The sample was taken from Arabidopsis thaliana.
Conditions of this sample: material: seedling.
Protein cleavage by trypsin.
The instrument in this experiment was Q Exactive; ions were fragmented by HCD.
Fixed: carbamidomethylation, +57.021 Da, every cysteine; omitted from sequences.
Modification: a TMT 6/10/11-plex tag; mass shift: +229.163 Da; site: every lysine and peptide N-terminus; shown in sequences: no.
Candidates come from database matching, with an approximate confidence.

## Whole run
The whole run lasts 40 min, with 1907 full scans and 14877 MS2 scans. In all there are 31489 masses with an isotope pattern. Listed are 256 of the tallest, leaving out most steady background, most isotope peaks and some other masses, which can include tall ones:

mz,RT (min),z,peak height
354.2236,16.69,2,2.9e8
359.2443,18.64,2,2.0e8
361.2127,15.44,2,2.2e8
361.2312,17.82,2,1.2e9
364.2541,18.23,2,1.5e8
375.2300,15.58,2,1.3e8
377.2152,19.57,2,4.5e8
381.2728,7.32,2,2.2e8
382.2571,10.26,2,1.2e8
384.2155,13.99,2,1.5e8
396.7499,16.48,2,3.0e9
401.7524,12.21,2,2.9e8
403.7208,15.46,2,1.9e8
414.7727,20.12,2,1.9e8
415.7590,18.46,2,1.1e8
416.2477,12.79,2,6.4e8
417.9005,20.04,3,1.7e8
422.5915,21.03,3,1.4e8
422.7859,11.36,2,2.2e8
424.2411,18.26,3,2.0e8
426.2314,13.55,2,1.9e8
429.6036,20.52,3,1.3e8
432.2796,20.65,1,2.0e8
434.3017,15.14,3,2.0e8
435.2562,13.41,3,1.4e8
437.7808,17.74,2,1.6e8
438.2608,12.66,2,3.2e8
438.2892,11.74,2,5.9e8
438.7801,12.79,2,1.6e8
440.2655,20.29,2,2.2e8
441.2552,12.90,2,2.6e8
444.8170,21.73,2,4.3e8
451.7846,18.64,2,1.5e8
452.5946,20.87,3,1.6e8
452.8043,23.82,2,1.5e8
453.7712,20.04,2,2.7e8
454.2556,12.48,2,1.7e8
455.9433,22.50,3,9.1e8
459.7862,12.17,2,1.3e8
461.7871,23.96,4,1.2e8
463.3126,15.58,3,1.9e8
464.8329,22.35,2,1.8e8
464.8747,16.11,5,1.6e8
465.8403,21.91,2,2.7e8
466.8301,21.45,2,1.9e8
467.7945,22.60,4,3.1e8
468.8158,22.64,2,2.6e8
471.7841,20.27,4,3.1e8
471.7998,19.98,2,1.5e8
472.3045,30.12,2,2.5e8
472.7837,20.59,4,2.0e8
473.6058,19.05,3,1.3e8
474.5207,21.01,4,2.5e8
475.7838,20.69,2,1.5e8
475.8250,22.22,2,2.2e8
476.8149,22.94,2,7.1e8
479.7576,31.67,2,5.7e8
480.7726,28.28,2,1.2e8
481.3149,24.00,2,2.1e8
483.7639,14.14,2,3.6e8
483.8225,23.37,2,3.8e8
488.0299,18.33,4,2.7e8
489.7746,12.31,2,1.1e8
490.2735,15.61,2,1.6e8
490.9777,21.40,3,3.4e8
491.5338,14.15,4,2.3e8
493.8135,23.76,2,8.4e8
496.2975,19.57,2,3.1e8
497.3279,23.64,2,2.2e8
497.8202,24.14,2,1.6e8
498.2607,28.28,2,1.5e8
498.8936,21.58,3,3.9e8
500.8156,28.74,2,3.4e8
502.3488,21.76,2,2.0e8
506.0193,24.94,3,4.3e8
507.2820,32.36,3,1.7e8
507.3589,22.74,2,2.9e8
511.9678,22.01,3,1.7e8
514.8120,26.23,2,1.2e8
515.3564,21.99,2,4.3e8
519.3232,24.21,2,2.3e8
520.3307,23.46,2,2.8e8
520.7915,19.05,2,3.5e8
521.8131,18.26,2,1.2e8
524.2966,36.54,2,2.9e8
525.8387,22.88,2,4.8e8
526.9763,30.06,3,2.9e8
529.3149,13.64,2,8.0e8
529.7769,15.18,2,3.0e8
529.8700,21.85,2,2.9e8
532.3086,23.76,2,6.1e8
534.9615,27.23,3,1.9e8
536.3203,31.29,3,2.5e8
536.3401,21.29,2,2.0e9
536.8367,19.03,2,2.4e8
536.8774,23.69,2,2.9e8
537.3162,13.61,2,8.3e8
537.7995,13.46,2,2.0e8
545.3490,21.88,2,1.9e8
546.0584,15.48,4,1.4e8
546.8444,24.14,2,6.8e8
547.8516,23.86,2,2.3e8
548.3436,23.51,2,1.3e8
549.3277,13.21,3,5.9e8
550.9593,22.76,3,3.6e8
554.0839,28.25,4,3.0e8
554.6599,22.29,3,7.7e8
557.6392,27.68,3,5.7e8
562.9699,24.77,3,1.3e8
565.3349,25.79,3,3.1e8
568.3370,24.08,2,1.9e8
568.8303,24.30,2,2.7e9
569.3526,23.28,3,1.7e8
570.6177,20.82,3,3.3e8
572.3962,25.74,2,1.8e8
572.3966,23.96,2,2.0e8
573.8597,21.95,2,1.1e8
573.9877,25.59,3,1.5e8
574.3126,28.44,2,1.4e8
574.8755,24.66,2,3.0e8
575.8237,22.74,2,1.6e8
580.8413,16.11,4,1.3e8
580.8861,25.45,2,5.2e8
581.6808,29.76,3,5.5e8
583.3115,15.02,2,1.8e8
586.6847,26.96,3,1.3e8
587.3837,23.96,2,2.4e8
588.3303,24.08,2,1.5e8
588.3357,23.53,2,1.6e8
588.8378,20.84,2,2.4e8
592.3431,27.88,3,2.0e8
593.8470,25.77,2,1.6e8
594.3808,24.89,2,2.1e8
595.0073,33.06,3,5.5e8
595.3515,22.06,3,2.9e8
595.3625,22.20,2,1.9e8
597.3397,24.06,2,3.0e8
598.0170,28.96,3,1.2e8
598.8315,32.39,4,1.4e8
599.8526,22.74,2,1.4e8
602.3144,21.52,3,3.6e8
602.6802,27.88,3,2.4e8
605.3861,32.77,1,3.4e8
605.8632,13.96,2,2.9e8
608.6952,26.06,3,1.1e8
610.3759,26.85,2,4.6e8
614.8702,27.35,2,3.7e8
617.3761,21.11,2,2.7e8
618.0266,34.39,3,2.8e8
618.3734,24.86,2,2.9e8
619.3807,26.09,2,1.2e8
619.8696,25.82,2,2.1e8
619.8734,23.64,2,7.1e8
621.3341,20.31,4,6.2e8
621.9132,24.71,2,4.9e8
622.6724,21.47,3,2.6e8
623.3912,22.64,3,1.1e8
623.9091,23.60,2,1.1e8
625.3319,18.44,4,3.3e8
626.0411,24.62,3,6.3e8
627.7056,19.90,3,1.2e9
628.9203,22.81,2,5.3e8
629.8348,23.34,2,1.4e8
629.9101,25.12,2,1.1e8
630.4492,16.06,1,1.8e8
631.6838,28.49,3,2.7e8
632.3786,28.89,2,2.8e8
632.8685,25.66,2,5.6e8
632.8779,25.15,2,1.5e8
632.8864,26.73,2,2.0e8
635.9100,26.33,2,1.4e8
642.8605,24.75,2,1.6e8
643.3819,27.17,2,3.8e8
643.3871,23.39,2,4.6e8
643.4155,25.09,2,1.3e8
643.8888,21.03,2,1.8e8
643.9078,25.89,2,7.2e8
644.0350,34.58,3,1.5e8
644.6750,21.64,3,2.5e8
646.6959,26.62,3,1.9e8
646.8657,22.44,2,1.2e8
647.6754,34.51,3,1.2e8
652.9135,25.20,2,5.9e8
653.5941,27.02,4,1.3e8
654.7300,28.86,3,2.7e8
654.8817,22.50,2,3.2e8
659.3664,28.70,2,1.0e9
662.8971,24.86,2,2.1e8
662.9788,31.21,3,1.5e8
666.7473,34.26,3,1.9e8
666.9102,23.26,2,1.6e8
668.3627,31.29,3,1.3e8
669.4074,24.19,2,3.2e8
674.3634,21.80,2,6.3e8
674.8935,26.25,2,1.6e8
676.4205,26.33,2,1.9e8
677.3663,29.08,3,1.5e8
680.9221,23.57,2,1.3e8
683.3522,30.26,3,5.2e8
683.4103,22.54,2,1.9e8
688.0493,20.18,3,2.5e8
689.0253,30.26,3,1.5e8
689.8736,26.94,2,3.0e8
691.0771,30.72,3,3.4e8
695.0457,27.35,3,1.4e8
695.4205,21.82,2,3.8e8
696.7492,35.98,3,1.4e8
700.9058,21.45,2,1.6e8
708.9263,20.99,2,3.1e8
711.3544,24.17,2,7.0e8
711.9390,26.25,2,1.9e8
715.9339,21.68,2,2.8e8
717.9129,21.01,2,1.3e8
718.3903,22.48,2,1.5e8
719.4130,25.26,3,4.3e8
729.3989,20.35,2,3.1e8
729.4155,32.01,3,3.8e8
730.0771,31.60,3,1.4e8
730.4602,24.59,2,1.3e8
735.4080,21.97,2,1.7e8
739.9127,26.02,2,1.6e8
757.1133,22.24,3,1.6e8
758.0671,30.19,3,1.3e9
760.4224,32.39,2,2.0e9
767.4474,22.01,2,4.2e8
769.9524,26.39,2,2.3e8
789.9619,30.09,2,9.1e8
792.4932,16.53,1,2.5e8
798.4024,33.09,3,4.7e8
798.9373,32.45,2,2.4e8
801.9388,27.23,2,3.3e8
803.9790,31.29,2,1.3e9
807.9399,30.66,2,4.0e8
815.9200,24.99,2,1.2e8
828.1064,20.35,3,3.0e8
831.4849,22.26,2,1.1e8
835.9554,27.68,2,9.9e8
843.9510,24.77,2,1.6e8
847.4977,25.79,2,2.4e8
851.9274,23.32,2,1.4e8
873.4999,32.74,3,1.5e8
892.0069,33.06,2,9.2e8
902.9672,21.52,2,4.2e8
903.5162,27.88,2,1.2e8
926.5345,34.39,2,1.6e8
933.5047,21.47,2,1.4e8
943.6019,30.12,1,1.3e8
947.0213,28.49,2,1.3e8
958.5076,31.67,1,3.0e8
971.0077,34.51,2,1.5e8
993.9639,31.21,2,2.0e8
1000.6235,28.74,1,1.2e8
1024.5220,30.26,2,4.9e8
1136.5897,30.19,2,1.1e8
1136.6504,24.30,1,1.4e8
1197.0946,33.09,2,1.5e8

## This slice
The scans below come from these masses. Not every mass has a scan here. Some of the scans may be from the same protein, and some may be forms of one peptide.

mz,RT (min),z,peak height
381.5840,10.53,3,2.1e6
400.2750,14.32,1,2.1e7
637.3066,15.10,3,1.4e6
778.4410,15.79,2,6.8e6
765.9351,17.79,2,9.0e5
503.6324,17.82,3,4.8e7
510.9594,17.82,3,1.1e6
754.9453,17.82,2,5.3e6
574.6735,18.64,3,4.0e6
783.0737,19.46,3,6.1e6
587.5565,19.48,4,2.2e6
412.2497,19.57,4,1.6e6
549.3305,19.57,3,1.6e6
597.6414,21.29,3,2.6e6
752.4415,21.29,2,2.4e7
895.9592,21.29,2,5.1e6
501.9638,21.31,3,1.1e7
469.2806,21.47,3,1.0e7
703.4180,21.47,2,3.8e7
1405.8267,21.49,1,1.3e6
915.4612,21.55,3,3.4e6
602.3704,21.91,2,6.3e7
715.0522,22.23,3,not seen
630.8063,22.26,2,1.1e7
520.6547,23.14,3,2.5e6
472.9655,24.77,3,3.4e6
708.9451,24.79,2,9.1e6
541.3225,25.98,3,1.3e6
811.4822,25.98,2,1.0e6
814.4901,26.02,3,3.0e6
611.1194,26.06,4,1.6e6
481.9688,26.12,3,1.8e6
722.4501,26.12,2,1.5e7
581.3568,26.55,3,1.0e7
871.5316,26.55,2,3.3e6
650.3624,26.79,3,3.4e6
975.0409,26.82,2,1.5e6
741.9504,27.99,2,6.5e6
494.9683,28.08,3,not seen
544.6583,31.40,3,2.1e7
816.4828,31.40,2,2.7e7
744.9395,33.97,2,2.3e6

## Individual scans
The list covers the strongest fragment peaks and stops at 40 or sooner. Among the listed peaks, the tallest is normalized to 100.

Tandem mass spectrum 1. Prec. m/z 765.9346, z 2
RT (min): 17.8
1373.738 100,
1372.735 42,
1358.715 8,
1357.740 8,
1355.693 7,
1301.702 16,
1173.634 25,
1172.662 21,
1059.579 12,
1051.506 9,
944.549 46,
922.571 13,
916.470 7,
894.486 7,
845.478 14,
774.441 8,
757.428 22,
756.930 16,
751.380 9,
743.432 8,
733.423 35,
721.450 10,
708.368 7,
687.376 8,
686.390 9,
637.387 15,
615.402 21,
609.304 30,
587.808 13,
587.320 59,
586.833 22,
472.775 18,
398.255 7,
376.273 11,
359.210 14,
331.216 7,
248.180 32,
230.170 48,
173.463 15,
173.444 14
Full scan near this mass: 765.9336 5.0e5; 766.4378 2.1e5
Peak assignments: -
Shortlist: no confident match

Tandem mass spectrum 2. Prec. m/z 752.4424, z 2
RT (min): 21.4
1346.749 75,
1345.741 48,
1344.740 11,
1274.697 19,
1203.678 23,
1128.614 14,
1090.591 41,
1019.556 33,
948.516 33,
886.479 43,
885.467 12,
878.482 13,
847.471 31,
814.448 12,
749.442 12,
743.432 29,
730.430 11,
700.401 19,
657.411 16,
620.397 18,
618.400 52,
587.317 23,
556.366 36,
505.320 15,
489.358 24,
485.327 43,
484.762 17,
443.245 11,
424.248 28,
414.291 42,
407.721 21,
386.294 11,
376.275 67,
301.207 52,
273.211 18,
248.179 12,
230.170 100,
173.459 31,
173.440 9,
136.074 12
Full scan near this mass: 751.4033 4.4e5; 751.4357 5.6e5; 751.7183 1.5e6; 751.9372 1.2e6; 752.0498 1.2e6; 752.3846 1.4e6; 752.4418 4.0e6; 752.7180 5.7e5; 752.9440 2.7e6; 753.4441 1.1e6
Peak assignments:
  376.275 y1
  505.320 y2
  618.400 y3
  847.471 y6
  948.516 y7
  1019.556 y8
  1090.591 y9
  1203.678 y10
  301.207 b1
  414.291 b2
  485.327 b3
  556.366 b4
  657.411 b5
  886.479 b8
  1128.614 b10
  273.211 a1
  386.294 a2
  743.432 prec-H2O++
  230.170 intact tag
Shortlist:
#1 ALAATGGDLEK (99%)
Looks chimeric with: GHYLNATAGTCEEMIK, 3+, precursor 751.72. Ions: b2 424.248, y2 489.358, b3 587.317, y3 620.397, b4 700.401, y4 749.442, y5 878.482

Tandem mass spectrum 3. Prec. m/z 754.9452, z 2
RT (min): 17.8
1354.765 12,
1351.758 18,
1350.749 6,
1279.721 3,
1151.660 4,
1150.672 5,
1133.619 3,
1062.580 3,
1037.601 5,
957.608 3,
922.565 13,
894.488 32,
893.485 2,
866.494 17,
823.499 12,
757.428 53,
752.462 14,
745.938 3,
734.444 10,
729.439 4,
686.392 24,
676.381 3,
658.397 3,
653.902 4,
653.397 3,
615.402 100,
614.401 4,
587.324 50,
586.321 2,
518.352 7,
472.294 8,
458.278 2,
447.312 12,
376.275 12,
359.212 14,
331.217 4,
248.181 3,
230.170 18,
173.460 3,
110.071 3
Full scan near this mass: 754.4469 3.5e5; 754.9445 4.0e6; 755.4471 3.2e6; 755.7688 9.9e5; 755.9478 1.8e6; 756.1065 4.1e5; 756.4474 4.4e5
Peak assignments:
  376.275 y1
  447.312 y2
  518.352 y3
  615.402 y4
  752.462 y5
  823.499 y6
  922.565 y7
  1037.601 y8
  1150.672 y9
  359.212 b1
  472.294 b2
  587.324 b3
  686.392 b4
  757.428 b5
  894.488 b6
  1062.580 b8
  1133.619 b9
  331.217 a1
  658.397 a4
  729.439 a5
  866.494 a6
  745.938 prec-H2O++
  110.071 immonium H
  230.170 intact tag
Shortlist:
#1 ELDVAHPAAK (99%)

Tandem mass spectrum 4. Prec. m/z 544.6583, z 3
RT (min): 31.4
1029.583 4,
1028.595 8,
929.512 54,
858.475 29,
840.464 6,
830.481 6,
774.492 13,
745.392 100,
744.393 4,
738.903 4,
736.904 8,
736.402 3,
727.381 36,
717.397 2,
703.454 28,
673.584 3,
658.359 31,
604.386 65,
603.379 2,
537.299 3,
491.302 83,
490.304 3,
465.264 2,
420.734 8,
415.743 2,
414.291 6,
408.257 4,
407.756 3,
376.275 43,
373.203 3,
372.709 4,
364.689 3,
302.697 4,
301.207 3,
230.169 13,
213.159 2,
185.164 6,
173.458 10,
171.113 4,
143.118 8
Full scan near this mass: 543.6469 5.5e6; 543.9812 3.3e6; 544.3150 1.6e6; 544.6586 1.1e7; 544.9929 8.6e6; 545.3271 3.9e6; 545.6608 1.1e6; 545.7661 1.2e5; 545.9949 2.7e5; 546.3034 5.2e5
Peak assignments:
  376.275 y1
  491.302 y2
  604.386 y3
  302.697 y3++
  703.454 y4
  774.492 y5
  301.207 b1
  414.291 b2
  658.359 b4
  745.392 b5
  858.475 b6
  929.512 b7
  727.381 b5-H2O
  840.464 b6-H2O
  717.397 a5
  830.481 a6
  143.118 internal AV-CO
  171.113 internal AV
  185.164 internal VL-CO
  213.159 internal VL
  230.169 intact tag
Shortlist:
#1 ALEDSIAVLDK (99%)

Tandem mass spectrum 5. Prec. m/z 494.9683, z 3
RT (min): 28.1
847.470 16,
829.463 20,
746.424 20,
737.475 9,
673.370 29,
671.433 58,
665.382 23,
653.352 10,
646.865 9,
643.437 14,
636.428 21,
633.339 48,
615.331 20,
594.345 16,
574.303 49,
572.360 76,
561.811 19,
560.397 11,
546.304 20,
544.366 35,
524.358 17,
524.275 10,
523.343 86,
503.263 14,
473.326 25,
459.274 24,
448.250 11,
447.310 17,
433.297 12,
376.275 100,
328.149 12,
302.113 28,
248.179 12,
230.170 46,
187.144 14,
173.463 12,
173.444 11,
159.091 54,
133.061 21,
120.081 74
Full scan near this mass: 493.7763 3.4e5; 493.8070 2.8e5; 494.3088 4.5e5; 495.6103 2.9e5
Peak assignments:
  376.275 y1
  523.343 y2
  636.428 y3
  737.475 y4
  546.304 b4
  633.339 b5
  746.424 b6
  847.470 b7
  615.331 b5-H2O
  829.463 b7-H2O
  120.081 immonium F
  230.170 intact tag
Shortlist:
#1 TGGTSLTLFK (99%)

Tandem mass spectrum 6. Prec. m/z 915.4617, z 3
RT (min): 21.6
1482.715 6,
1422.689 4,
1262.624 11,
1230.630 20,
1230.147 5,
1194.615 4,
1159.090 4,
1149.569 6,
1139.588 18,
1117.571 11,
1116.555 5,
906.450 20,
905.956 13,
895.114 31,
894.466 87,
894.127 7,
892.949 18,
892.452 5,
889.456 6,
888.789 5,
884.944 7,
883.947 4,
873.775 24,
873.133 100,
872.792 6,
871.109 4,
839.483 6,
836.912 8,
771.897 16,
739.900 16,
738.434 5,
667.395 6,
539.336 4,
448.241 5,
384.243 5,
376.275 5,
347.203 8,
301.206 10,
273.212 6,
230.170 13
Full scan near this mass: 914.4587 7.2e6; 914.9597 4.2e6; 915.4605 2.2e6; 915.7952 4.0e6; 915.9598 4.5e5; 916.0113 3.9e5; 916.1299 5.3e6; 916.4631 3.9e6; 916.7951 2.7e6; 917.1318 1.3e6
Peak assignments:
  376.275 y1
  539.336 y2
  667.395 y4
  738.434 y5
  839.483 y6
  1139.588 y9
  1422.689 y12
  301.206 b1
  273.212 a1
  230.170 intact tag
Shortlist:
#1 AMPNIMMFRPADGNETAGAYK as its M+1 isotope (85%)
#2 AMPN[Deamidated]IMMFRPADGNETAGAYK (5%)

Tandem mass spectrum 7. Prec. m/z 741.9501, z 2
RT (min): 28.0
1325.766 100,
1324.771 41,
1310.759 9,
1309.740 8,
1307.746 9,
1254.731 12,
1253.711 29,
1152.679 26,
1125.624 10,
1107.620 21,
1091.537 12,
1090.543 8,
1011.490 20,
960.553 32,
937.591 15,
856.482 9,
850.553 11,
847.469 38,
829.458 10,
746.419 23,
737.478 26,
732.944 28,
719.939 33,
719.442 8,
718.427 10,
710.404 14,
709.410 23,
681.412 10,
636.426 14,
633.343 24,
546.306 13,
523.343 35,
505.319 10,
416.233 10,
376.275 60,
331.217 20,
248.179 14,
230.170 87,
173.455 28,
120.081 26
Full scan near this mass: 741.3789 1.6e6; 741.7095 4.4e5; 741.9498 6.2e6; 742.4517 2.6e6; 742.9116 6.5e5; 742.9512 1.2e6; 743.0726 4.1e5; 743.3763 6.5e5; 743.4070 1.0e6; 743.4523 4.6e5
The same neutral mass as scan 5, at another charge and at about the same time. Shared peaks include that scan's b4, b5, b6, b7, y1, y2, y3 and y4.
Peak assignments:
  376.275 y1
  523.343 y2
  636.426 y3
  737.478 y4
  850.553 y5
  937.591 y6
  1152.679 y9
  331.217 b1
  546.306 b4
  633.343 b5
  746.419 b6
  847.469 b7
  960.553 b8
  1107.620 b9
  829.458 b7-H2O
  718.427 a6
  732.944 prec-H2O++
  120.081 immonium F
  230.170 intact tag
Shortlist:
#1 TGGTSLTLFK (99%)

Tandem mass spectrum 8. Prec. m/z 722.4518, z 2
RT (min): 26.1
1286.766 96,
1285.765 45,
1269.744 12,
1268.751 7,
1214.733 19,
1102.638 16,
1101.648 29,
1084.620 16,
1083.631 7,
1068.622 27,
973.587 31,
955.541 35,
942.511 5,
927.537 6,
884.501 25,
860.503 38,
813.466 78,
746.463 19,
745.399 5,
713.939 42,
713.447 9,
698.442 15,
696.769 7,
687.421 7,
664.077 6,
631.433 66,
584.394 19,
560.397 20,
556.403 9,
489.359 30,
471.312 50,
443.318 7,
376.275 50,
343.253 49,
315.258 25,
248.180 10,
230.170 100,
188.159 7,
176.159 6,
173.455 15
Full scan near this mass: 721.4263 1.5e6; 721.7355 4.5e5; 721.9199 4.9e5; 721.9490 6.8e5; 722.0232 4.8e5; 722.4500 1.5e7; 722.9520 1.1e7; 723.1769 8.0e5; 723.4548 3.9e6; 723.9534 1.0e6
Peak assignments:
  376.275 y1
  489.359 y2
  560.397 y3
  631.433 y4
  746.463 y5
  860.503 y6
  973.587 y7
  1101.648 y8
  343.253 b1
  471.312 b2
  584.394 b3
  698.442 b4
  813.466 b5
  884.501 b6
  955.541 b7
  1068.622 b8
  1083.631 y8-H2O
  1084.620 y8-NH3
  315.258 a1
  443.318 a2
  556.403 a3
  713.447 prec-H2O++
  713.939 prec-NH3++
  230.170 intact tag
Shortlist:
#1 LQLNDAALK (99%)

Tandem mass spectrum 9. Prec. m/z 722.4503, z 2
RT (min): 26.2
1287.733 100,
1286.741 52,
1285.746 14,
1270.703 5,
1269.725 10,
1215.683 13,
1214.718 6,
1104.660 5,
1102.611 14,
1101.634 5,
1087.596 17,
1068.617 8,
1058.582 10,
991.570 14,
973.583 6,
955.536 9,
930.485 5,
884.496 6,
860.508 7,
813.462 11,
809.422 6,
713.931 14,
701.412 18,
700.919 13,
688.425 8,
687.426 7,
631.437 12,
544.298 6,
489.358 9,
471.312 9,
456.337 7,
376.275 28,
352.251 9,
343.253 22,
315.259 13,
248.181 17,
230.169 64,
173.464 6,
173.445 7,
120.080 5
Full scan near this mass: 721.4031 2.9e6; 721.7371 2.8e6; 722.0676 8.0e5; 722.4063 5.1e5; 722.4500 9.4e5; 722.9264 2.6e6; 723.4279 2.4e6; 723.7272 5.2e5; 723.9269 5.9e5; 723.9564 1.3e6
Same precursor as scan 8 and at about the same time. Recurring here: scan 8's b7, b8, y1, y2, y4, y6, y7 and y8.
Peak assignments:
  376.275 y1
  489.358 y2
  631.437 y4
  860.508 y6
  973.583 y7
  1101.634 y8
  343.253 b1
  471.312 b2
  813.462 b5
  884.496 b6
  955.536 b7
  1068.617 b8
  315.259 a1
  713.931 prec-NH3++
  230.169 intact tag
Shortlist:
#1 LQLNDAALK (99%)

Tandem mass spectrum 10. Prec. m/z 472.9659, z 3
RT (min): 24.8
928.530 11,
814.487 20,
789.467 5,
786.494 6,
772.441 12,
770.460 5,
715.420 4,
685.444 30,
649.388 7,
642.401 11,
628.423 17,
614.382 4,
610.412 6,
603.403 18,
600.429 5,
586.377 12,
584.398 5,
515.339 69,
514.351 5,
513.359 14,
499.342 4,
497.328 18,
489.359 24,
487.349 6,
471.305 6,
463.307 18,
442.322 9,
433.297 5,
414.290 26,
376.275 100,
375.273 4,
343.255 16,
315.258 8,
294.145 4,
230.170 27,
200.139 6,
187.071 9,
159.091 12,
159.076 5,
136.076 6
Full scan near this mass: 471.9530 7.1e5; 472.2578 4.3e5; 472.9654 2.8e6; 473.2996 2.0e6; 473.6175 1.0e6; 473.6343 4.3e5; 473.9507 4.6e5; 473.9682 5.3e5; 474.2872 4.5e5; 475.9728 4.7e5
Peak assignments:
  376.275 y1
  489.359 y2
  603.403 y3
  789.467 y5
  343.255 b1
  414.290 b2
  515.339 b3
  628.423 b4
  685.444 b5
  814.487 b6
  928.530 b7
  586.377 y3-NH3
  715.420 y4-NH3
  772.441 y5-NH3
  497.328 b3-H2O
  610.412 b4-H2O
  315.258 a1
  487.349 a3
  600.429 a4
  786.494 a6
  159.076 internal GE-CO
  187.071 internal GE
  230.170 intact tag
Shortlist:
#1 IATIGENIK (99%)

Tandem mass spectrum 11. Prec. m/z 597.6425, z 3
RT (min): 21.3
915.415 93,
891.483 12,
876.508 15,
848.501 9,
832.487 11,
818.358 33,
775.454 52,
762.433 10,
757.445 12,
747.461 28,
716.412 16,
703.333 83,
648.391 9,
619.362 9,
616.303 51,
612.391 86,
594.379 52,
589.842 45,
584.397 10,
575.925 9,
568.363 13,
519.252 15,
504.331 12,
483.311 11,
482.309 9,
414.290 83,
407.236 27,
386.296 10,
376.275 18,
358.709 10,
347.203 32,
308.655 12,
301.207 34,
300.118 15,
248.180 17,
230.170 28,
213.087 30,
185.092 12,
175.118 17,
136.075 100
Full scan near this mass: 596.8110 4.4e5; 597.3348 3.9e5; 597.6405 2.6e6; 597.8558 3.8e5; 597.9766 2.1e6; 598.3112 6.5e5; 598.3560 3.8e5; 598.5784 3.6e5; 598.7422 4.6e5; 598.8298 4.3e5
Peak assignments:
  175.118 y1
  347.203 y3
  519.252 y5
  616.303 y6
  308.655 y6++
  703.333 y7
  818.358 y8
  915.415 y9
  301.207 b1
  414.290 b2
  612.391 b4
  775.454 b5
  876.508 b6
  594.379 b4-H2O
  757.445 b5-H2O
  386.296 a2
  584.397 a4
  747.461 a5
  848.501 a6
  185.092 internal SP
  213.087 internal PD
  300.118 internal PDS
  136.075 immonium Y
  230.170 intact tag
Shortlist:
#1 ALPTYTPDSPGDATR (99%)

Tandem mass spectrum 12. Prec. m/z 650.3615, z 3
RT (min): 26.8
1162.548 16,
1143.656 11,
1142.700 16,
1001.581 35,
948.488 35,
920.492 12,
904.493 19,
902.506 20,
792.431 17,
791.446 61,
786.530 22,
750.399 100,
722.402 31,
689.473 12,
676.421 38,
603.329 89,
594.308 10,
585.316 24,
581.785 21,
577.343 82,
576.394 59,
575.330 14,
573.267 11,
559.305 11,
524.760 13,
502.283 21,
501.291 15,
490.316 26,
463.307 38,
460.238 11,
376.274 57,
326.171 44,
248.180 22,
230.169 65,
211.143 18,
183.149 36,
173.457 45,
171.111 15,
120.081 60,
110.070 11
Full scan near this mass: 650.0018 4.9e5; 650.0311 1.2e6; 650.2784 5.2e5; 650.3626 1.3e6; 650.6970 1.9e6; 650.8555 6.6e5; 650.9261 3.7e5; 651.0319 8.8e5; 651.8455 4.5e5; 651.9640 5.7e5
Peak assignments:
  376.274 y1
  490.316 y2
  577.343 y3
  676.421 y4
  791.446 y5
  1001.581 y7
  501.291 y7++
  502.283 b3
  603.329 b4
  750.399 b5
  948.488 b7
  585.316 b4-H2O
  575.330 a4
  722.402 a5
  183.149 internal PL-CO
  211.143 internal PL
  326.171 internal PLD
  120.081 immonium F
  230.169 intact tag
Shortlist:
#1 ASNTFPTPLDVSNK (99%)

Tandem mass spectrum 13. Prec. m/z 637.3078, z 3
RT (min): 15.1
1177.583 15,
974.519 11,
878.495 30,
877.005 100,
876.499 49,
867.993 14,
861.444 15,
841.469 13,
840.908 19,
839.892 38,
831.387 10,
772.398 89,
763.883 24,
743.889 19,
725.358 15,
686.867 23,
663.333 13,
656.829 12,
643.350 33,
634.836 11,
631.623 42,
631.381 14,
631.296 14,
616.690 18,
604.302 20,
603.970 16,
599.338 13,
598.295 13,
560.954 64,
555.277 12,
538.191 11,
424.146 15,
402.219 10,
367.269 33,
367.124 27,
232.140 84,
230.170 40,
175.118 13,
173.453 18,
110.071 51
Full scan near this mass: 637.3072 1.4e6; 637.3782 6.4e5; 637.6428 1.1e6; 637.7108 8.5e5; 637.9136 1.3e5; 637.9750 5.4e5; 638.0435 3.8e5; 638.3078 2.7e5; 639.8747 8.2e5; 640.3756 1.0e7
Peak assignments: -
Shortlist: none found

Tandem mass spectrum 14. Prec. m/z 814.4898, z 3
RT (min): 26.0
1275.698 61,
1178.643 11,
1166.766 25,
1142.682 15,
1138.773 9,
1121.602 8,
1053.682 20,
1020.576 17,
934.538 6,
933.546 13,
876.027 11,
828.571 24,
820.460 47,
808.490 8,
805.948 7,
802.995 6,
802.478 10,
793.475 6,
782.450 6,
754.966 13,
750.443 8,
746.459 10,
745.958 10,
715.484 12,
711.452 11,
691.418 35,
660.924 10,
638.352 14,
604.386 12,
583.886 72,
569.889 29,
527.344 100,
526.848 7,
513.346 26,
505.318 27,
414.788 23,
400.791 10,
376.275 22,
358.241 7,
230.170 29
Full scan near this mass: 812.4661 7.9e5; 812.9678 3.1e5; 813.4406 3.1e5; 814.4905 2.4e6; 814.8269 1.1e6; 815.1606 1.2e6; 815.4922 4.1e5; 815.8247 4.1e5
Peak assignments:
  376.275 y1
  505.318 y2
  604.386 y3
  691.418 y4
  820.460 y5
  933.546 y6
  1020.576 y7
  1178.643 y9
  1275.698 y10
  638.352 y10++
  715.484 b2
  828.571 b3
  414.788 b3++
  1053.682 b5
  527.344 b5++
  1166.766 b6
  583.886 b6++
  660.924 b8++
  711.452 b9++
  754.966 b10++
  876.027 b12++
  745.958 b10-H2O++
  802.995 b11-NH3++
  1138.773 a6
  808.490 prec-H2O+++
  230.170 intact tag
  746.459 b10-H2O++ iso1
Shortlist:
#1 QKLPQLPGTSIESVEK (99%)

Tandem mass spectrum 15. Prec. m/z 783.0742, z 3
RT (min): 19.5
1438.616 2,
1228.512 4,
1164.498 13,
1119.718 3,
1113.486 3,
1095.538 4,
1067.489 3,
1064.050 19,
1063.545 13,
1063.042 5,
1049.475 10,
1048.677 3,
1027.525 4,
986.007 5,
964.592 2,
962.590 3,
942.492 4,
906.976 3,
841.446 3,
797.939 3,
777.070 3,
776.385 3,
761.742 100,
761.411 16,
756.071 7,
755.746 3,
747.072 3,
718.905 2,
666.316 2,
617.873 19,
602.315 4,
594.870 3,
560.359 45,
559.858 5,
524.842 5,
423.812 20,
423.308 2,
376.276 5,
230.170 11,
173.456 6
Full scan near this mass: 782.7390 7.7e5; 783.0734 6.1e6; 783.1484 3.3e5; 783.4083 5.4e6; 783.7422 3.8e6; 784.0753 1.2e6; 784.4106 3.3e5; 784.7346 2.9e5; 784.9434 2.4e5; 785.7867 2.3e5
Peak assignments:
  376.276 y1
  423.812 y3++
  1048.677 y5
  524.842 y5++
  1119.718 y6
  560.359 y6++
  617.873 y7++
  718.905 y9++
  797.939 y11++
  841.446 y12++
  906.976 y13++
  942.492 y14++
  986.007 y15++
  666.316 b4
  1113.486 b9
  1228.512 b10
  602.315 b4-CH4SO
  776.385 b6-CH4SO
  1049.475 b9-CH4SO
  1164.498 b10-CH4SO
  761.742 prec-CH4SO+++
  777.070 prec-H2O+++
  230.170 intact tag
Shortlist:
#1 M[Oxidation]SAMSSASDN[Deamidated]ASDLKK (98%)

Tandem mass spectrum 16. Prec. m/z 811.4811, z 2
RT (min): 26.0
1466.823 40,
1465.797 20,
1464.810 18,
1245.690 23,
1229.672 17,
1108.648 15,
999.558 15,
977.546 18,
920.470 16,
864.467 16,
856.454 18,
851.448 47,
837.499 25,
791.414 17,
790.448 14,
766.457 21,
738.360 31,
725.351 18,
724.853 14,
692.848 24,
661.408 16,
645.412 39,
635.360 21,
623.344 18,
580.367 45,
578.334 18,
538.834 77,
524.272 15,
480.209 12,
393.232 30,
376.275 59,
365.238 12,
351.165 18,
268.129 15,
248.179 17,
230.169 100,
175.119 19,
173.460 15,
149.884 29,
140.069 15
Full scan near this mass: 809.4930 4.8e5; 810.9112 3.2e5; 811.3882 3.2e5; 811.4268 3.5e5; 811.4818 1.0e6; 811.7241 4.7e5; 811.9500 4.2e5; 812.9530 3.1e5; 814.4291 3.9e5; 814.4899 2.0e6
Peak assignments:
  376.275 y1
  645.412 y4
  393.232 b1
  635.360 b3
  864.467 b6
  977.546 b7
  365.238 a1
  230.169 intact tag
Shortlist:
#1 YLEAGTLPTAK (99%)

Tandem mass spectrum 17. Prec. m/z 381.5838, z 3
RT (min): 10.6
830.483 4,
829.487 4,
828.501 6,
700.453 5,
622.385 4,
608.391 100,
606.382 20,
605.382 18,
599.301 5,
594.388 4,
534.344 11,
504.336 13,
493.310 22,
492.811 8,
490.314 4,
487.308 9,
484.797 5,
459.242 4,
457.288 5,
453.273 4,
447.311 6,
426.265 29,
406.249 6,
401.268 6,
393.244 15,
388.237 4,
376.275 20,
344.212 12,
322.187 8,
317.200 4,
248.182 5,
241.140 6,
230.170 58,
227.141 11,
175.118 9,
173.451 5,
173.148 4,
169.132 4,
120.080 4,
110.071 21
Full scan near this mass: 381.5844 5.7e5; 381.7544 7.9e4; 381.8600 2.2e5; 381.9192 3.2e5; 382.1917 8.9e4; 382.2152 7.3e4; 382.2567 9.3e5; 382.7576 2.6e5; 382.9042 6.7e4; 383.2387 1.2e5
Peak assignments:
  376.275 y1
  504.336 y3
  700.453 y5
  344.212 b1
  487.308 y3-NH3
  622.385 b4-NH3
  230.170 intact tag
Shortlist:
#1 NVPVAGK (50%)

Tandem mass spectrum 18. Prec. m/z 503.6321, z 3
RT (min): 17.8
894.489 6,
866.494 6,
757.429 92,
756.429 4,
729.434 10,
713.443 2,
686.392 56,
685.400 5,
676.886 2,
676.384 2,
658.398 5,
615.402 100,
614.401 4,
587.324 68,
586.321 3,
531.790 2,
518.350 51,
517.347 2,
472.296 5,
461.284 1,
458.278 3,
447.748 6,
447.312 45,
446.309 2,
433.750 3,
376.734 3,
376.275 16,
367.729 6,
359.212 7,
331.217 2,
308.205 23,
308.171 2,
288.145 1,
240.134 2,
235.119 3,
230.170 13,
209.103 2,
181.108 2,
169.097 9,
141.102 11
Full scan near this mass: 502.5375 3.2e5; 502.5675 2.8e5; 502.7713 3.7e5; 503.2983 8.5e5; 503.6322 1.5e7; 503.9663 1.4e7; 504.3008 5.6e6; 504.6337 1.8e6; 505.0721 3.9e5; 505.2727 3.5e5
The same neutral mass as scan 3, at another charge and at about the same time. Shared peaks include that scan's b3, b4, b5, b6, y1, y2, y3 and y4.
Peak assignments:
  376.275 y1
  447.312 y2
  518.350 y3
  615.402 y4
  308.205 y4++
  376.734 y5++
  359.212 b1
  472.296 b2
  587.324 b3
  686.392 b4
  757.429 b5
  894.489 b6
  447.748 b6++
  531.790 b8++
  331.217 a1
  658.398 a4
  729.434 a5
  866.494 a6
  141.102 internal PA-CO
  169.097 internal PA
  181.108 internal AH-CO
  209.103 internal AH
  235.119 internal HP
  240.134 internal PAA
  308.171 internal VAH
  230.170 intact tag
Shortlist:
#1 ELDVAHPAAK (99%)

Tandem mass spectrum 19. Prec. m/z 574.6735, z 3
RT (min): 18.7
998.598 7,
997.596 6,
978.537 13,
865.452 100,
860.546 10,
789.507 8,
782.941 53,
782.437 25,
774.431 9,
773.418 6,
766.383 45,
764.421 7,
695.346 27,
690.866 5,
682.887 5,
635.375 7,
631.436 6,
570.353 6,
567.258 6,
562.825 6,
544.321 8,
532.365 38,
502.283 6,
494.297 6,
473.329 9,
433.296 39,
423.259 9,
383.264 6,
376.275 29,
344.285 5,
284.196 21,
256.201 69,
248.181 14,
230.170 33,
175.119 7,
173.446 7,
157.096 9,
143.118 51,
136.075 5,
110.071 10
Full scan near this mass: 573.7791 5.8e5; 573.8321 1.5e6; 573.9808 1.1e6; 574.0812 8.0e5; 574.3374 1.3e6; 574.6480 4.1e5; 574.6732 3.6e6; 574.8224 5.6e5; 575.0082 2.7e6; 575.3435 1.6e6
Peak assignments:
  376.275 y1
  635.375 y3
  764.421 y4
  423.259 b3++
  544.321 b5++
  230.170 intact tag
Shortlist:
#1 EKEIEMQK (90%)

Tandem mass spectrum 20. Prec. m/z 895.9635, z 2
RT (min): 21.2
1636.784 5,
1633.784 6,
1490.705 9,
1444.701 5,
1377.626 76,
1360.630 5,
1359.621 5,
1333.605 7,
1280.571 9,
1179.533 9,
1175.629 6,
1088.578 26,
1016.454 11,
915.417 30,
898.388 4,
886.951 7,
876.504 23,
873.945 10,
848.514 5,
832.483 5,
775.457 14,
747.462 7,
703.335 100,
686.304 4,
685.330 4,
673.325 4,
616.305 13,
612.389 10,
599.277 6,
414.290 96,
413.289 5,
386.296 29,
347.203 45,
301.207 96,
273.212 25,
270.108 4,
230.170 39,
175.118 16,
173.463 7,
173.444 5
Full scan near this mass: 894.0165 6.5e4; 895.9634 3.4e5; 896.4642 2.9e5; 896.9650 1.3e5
The same neutral mass as scan 11, in a different charge state and at about the same time. The peaks in common include that scan's b4, b5, b6, y1, y3, y6, y7 and y9.
Peak assignments:
  175.118 y1
  347.203 y3
  616.305 y6
  703.335 y7
  915.417 y9
  1016.454 y10
  1179.533 y11
  1280.571 y12
  1377.626 y13
  1490.705 y14
  301.207 b1
  414.290 b2
  612.389 b4
  775.457 b5
  876.504 b6
  1088.578 b8
  1444.701 b12
  599.277 y6-NH3
  685.330 y7-H2O
  686.304 y7-NH3
  898.388 y9-NH3
  1359.621 y13-H2O
  273.212 a1
  386.296 a2
  747.462 a5
  886.951 prec-H2O++
  270.108 internal PGD
  230.170 intact tag
  1360.630 y13-H2O iso1
Shortlist:
#1 ALPTYTPDSPGDATR (90%)

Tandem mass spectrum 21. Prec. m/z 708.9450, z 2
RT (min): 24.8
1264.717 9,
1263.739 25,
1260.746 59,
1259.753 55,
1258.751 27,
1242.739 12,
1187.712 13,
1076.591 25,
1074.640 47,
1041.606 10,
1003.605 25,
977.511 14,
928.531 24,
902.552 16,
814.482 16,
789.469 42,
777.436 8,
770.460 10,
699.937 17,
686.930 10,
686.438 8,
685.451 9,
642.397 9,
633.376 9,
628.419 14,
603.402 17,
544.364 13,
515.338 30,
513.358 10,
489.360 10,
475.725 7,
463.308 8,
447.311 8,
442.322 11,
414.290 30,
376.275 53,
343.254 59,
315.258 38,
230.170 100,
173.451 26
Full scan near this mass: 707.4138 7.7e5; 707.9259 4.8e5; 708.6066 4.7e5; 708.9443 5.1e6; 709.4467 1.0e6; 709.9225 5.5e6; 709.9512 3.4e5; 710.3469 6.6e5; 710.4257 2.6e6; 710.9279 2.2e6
Same neutral mass as scan 10, at another charge and at about the same time. The peaks in common include scan 10's b4, b5, b6, b7, y1, y2, y3 and y5.
Peak assignments:
  376.275 y1
  489.360 y2
  603.402 y3
  789.469 y5
  902.552 y6
  1003.605 y7
  1074.640 y8
  343.254 b1
  414.290 b2
  515.338 b3
  628.419 b4
  685.451 b5
  814.482 b6
  928.531 b7
  1041.606 b8
  315.258 a1
  699.937 prec-H2O++
  230.170 intact tag
Shortlist:
#1 IATIGENIK (99%)

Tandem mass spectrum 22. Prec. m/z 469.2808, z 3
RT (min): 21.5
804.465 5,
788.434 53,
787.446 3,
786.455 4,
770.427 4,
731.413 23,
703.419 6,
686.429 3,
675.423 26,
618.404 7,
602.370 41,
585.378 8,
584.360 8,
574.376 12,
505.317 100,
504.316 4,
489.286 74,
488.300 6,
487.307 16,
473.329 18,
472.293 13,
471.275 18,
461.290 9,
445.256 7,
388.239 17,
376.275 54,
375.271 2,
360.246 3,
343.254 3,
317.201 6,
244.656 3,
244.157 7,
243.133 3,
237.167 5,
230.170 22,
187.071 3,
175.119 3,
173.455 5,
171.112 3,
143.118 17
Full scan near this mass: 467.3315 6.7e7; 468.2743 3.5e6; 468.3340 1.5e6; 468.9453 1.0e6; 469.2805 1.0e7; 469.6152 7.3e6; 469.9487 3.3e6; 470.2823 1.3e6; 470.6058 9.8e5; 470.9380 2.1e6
Peak assignments:
  376.275 y1
  505.317 y2
  618.404 y3
  675.423 y4
  804.465 y5
  317.201 b1
  388.239 b2
  489.286 b3
  602.370 b4
  731.413 b5
  788.434 b6
  487.307 y2-H2O
  244.157 y2-H2O++
  786.455 y5-H2O
  787.446 y5-NH3
  471.275 b3-H2O
  584.360 b4-H2O
  770.427 b6-H2O
  360.246 a2
  461.290 a3
  574.376 a4
  703.419 prec++
  143.118 internal GI-CO
  171.112 internal GI
  187.071 internal EG
  243.133 internal IE
  230.170 intact tag
Shortlist:
#1 SATIEGIEK (99%)

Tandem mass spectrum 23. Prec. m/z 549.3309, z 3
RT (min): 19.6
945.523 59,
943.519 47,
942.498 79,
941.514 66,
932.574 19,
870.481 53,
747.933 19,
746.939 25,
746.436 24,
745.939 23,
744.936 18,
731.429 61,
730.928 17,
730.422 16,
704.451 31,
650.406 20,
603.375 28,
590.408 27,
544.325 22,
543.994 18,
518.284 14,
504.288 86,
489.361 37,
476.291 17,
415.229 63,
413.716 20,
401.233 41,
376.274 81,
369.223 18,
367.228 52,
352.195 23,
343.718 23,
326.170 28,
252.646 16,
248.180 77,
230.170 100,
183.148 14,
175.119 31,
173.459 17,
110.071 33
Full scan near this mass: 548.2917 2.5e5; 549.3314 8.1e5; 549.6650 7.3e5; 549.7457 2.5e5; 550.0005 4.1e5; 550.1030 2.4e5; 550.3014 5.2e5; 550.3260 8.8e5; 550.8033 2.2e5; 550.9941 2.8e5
Peak assignments:
  376.274 y1
  489.361 y2
  590.408 y3
  704.451 y4
  932.574 y6
  367.228 b1
  504.288 b2
  252.646 b2++
  415.229 b5++
  343.718 y4-H2O++
  476.291 a2
  326.170 internal PLD
  110.071 immonium H
  230.170 intact tag
Shortlist:
#1 HHPLDLNTLK (99%)

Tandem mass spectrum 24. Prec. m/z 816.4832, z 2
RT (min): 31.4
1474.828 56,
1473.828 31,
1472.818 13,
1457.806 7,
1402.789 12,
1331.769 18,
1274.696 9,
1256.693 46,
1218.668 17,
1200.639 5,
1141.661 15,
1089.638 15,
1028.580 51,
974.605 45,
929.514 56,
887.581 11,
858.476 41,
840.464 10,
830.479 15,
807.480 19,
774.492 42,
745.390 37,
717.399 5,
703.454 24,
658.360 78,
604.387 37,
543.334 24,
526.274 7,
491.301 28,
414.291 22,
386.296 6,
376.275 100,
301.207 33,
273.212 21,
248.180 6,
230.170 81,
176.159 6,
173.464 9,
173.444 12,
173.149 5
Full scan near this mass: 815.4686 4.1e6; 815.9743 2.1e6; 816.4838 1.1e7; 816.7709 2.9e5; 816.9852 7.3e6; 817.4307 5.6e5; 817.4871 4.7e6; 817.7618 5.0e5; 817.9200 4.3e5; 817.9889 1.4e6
Same neutral mass as scan 4, at another charge and at about the same time. Recurring here: that scan's b5, b6, b7, y1, y2, y3, y4 and y5.
Peak assignments:
  376.275 y1
  491.301 y2
  604.387 y3
  703.454 y4
  774.492 y5
  887.581 y6
  974.605 y7
  1089.638 y8
  1218.668 y9
  1331.769 y10
  301.207 b1
  414.291 b2
  543.334 b3
  658.360 b4
  745.390 b5
  858.476 b6
  929.514 b7
  1028.580 b8
  1141.661 b9
  1256.693 b10
  840.464 b6-H2O
  273.212 a1
  386.296 a2
  717.399 a5
  830.479 a6
  807.480 prec-H2O++
  230.170 intact tag
Shortlist:
#1 ALEDSIAVLDK (99%)

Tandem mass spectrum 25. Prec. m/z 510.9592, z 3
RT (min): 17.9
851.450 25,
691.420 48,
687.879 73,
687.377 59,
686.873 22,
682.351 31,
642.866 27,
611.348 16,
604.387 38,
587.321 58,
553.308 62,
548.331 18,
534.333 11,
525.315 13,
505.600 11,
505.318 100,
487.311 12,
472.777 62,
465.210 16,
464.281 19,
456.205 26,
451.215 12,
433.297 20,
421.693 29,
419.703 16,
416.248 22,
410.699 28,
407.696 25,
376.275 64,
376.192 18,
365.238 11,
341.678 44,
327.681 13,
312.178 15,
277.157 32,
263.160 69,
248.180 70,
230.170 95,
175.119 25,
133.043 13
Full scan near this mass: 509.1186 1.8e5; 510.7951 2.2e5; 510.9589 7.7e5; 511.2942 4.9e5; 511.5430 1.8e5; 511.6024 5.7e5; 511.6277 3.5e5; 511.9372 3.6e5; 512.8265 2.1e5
Peak assignments: -
Shortlist: not identified

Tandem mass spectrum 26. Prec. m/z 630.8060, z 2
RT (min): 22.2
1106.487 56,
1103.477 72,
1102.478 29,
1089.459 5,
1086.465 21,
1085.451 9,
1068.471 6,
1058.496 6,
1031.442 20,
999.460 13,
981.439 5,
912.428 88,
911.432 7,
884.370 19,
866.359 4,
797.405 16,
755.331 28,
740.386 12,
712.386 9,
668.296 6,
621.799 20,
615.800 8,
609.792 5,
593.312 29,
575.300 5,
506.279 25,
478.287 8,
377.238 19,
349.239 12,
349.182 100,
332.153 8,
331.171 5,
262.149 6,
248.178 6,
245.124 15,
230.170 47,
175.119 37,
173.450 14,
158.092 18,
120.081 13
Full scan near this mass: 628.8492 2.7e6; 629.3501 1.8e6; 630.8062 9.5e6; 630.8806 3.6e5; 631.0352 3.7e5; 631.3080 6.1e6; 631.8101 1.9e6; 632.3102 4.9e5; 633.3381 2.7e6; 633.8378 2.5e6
Peak assignments:
  175.119 y1
  262.149 y2
  349.182 y3
  668.296 y6
  755.331 y7
  884.370 y8
  377.238 b1
  506.279 b2
  593.312 b3
  740.386 b4
  797.405 b5
  912.428 b6
  999.460 b7
  158.092 y1-NH3
  245.124 y2-NH3
  331.171 y3-H2O
  332.153 y3-NH3
  866.359 y8-H2O
  575.300 b3-H2O
  1068.471 b8-H2O
  349.239 a1
  478.287 a2
  712.386 a4
  621.799 prec-H2O++
  120.081 immonium F
  230.170 intact tag
Shortlist:
#1 FESFGDSSR (99%)

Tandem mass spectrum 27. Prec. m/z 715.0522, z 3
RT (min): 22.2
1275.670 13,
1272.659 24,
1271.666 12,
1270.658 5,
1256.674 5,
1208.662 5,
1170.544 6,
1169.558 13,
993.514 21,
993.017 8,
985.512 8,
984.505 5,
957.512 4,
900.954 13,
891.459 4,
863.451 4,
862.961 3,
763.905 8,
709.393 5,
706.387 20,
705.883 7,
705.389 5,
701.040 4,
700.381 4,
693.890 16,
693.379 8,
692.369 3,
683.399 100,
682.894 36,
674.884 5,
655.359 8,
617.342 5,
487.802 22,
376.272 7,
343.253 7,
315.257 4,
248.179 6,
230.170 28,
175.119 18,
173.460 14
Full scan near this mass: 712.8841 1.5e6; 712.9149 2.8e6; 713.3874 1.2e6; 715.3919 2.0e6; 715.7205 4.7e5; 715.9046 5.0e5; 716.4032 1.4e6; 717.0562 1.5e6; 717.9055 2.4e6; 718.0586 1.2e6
Peak assignments:
  175.119 y1
  617.342 y5
  487.802 y6++
  655.359 y9++
  900.954 y14++
  343.253 b1
  705.389 b5
  891.459 b7
  1169.558 b9
  763.905 b10++
  862.961 b12++
  315.257 a1
  693.379 internal GYDK
  230.170 intact tag
Shortlist:
#1 LSSSTEGYDKPTLMR (99%)

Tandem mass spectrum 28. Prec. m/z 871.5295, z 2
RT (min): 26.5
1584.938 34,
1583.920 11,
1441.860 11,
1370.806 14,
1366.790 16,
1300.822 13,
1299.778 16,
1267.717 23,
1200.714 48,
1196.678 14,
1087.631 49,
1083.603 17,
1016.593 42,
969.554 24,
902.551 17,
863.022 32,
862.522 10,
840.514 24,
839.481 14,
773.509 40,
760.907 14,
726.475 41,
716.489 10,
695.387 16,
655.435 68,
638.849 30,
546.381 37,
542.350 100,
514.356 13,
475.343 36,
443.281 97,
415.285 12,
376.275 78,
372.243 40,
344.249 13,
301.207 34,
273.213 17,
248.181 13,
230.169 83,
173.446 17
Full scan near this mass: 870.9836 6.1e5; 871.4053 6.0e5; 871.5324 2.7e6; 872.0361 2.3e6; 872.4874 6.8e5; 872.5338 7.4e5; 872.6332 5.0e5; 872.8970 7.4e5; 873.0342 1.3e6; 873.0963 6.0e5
Peak assignments:
  376.275 y1
  475.343 y2
  546.381 y3
  716.489 y5
  773.509 y6
  902.551 y7
  1016.593 y8
  1087.631 y9
  1200.714 y10
  1299.778 y11
  1370.806 y12
  1441.860 y13
  301.207 b1
  372.243 b2
  443.281 b3
  542.350 b4
  655.435 b5
  726.475 b6
  840.514 b7
  969.554 b8
  1083.603 b10
  1196.678 b11
  1267.717 b12
  1366.790 b13
  273.213 a1
  344.249 a2
  415.285 a3
  514.356 a4
  862.522 prec-H2O++
  863.022 prec-NH3++
  230.169 intact tag
Shortlist:
#1 AAAVLANEGGLAVK (99%)

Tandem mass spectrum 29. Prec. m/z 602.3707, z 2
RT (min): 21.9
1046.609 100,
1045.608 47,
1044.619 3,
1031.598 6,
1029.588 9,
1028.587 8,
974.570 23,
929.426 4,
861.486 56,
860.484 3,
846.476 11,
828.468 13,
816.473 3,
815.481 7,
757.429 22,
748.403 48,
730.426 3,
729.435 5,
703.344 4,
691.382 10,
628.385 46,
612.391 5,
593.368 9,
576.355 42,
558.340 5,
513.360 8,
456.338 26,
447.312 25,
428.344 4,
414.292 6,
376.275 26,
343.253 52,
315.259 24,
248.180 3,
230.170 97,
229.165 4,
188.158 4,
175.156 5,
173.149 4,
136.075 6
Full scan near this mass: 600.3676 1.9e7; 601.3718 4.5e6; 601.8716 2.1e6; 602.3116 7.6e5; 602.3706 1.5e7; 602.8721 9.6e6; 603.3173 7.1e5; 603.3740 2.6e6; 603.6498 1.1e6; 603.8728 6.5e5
Peak assignments:
  376.275 y1
  447.312 y2
  576.355 y3
  691.382 y4
  748.403 y5
  861.486 y6
  343.253 b1
  456.338 b2
  513.360 b3
  628.385 b4
  757.429 b5
  828.468 b6
  558.340 y3-H2O
  315.259 a1
  428.344 a2
  729.435 a5
  593.368 prec-H2O++
  230.170 intact tag
Shortlist:
#1 LLGDEAK (99%)

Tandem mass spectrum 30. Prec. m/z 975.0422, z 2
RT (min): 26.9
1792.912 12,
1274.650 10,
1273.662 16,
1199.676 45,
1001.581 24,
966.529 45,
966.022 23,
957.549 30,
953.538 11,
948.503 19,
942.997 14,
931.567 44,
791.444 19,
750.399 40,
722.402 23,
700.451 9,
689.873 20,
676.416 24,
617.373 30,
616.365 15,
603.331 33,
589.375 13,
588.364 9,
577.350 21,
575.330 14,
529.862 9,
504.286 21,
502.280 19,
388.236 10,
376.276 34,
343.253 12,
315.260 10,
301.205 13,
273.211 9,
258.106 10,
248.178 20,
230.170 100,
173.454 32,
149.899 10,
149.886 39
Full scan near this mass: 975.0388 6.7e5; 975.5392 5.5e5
Same neutral mass as scan 12, in a different charge state and at about the same time. Recurring here: scan 12's b4, b5, b7, y1, y3, y4, y5 and y7.
Peak assignments:
  376.276 y1
  577.350 y3
  676.416 y4
  791.444 y5
  1001.581 y7
  1199.676 y9
  301.205 b1
  388.236 b2
  502.280 b3
  603.331 b4
  750.399 b5
  948.503 b7
  1273.662 b10
  273.211 a1
  575.330 a4
  722.402 a5
  966.022 prec-H2O++
  966.529 prec-NH3++
  230.170 intact tag
Shortlist:
#1 ASNTFPTPLDVSNK (99%)

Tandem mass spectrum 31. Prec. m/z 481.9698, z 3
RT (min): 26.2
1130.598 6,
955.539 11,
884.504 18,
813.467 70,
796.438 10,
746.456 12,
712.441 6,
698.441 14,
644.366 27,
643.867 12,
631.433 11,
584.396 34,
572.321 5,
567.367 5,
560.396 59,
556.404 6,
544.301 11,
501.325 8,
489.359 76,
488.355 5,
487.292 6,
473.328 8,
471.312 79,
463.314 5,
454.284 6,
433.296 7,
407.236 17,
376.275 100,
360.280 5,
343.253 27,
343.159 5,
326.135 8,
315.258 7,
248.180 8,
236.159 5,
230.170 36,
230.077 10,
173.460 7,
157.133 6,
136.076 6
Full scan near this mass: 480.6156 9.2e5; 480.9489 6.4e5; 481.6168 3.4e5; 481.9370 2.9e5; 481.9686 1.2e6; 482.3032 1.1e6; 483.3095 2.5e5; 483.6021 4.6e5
Same neutral mass as scan 8, in a different charge state and at about the same time. Shared peaks include that scan's b5, b6, b7, y1, y2, y3, y4 and y5.
Peak assignments:
  376.275 y1
  489.359 y2
  560.396 y3
  631.433 y4
  746.456 y5
  487.292 y7++
  343.253 b1
  471.312 b2
  584.396 b3
  698.441 b4
  813.467 b5
  884.504 b6
  955.539 b7
  454.284 b2-NH3
  567.367 b3-NH3
  796.438 b5-NH3
  315.258 a1
  556.404 a3
  230.077 internal ND
  343.159 internal LND
  230.170 intact tag
Shortlist:
#1 LQLNDAALK (99%)

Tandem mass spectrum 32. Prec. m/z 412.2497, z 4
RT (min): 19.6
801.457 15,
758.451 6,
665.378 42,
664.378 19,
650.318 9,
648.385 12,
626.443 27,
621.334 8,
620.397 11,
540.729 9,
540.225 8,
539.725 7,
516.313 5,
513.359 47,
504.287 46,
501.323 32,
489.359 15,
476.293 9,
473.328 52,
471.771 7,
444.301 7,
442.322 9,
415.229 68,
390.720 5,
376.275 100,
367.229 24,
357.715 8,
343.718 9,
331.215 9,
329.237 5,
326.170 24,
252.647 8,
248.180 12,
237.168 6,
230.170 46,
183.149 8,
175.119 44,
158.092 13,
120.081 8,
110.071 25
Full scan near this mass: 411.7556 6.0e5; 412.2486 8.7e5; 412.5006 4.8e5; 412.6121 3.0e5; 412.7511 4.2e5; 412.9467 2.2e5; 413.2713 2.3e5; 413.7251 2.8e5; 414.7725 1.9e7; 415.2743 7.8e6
The same neutral mass as scan 23, at another charge and at about the same time. Recurring here: scan 23's b1, b2, b2++, b5++, y1 and y2.
Peak assignments:
  376.275 y1
  489.359 y2
  367.229 b1
  504.287 b2
  252.647 b2++
  357.715 b4++
  415.229 b5++
  471.771 b6++
  476.293 a2
  326.170 internal PLD
  110.071 immonium H
  230.170 intact tag
Shortlist:
#1 HHPLDLNTLK (99%)

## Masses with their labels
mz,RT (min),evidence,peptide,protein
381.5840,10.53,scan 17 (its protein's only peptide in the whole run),NVPVAGK (uncertain),"MAP65-4, if the peptide is right (rests on one peptide)"
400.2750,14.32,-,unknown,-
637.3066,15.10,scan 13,unknown,-
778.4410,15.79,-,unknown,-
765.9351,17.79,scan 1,unknown,-
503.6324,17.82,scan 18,ELDVAHPAAK,CCT3
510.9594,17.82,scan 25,unknown,-
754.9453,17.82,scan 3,ELDVAHPAAK,CCT3
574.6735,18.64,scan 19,EKEIEMQK,PETs
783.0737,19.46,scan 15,M[Oxidation]SAMSSASDN[Deamidated]ASDLKK,ATPC1
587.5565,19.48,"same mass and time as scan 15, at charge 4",M[Oxidation]SAMSSASDN[Deamidated]ASDLKK,ATPC1
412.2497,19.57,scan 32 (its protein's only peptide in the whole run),HHPLDLNTLK,hypothetical protein (A0A7G2EYW1) (rests on one peptide)
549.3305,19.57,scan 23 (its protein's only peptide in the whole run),HHPLDLNTLK,hypothetical protein (A0A7G2EYW1) (rests on one peptide)
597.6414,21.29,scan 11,ALPTYTPDSPGDATR,TKL-2
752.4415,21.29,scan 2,ALAATGGDLEK,PETs
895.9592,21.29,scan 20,ALPTYTPDSPGDATR,TKL-2
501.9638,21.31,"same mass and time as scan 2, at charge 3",ALAATGGDLEK,PETs
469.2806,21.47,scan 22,SATIEGIEK,CCT3
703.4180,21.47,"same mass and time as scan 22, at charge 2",SATIEGIEK,CCT3
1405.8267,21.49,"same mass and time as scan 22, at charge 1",SATIEGIEK,CCT3
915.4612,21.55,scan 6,AMPNIMMFRPADGNETAGAYK as its M+1 isotope,TKL-2
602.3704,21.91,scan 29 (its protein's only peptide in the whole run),LLGDEAK,PAP12 (rests on one peptide)
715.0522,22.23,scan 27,LSSSTEGYDKPTLMR,aspartate-semialdehyde dehydrogenase (A0A7G2DQT5)
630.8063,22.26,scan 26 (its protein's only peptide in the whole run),FESFGDSSR,PAF1 (rests on one peptide)
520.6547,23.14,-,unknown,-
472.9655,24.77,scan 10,IATIGENIK,PETs
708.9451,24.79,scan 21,IATIGENIK,PETs
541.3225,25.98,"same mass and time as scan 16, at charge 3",YLEAGTLPTAK,ATPC1
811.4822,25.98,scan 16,YLEAGTLPTAK,ATPC1
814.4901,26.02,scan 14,QKLPQLPGTSIESVEK,TKL-2
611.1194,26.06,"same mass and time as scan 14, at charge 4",QKLPQLPGTSIESVEK,TKL-2
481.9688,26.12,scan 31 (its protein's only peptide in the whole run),LQLNDAALK,At5g08650 (rests on one peptide)
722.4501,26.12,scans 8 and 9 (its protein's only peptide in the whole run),LQLNDAALK,At5g08650 (rests on one peptide)
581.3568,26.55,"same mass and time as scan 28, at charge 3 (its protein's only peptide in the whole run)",AAAVLANEGGLAVK,LA1 (rests on one peptide)
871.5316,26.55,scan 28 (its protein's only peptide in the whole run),AAAVLANEGGLAVK,LA1 (rests on one peptide)
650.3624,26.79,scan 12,ASNTFPTPLDVSNK,aspartate-semialdehyde dehydrogenase (A0A7G2DQT5)
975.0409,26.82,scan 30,ASNTFPTPLDVSNK,aspartate-semialdehyde dehydrogenase (A0A7G2DQT5)
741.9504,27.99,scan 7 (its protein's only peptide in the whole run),TGGTSLTLFK,CTF2A (Q9ZSN8) (rests on one peptide)
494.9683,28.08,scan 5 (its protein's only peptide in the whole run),TGGTSLTLFK,CTF2A (Q9ZSN8) (rests on one peptide)
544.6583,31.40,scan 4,ALEDSIAVLDK,CCT3
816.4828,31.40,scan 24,ALEDSIAVLDK,CCT3
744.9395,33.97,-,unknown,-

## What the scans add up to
- Scans 2, 10, 19 and 21: 3 peptides of Polyprotein of EF-Ts, chloroplastic (PETs, Q9SZD6). These scans cover residues 638-645, 694-702 and 779-789 of its 953 residues.
- Scans 3, 4, 18, 22 and 24: 3 peptides of T-complex protein 1 subunit gamma (CCT3, Q84WV1). These scans cover residues 67-76, 127-137 and 426-434 of its 555 residues.
- Scans 6, 11, 14 and 20: 3 peptides of Transketolase-2, chloroplastic (TKL-2, F4IW47). These scans cover residues 420-434, 562-582 and 599-614 of its 741 residues.
- Scans 12, 27 and 30: 2 peptides of aspartate-semialdehyde dehydrogenase (AT9943_LOCUS1275, A0A7G2DQT5). These scans cover residues 19-33 and 581-594 of its 639 residues.
- Scans 15 and 16: 2 peptides of ATP synthase gamma chain 1, chloroplastic (ATPC1, Q01908). These scans cover residues 188-198 and 329-344 of its 373 residues.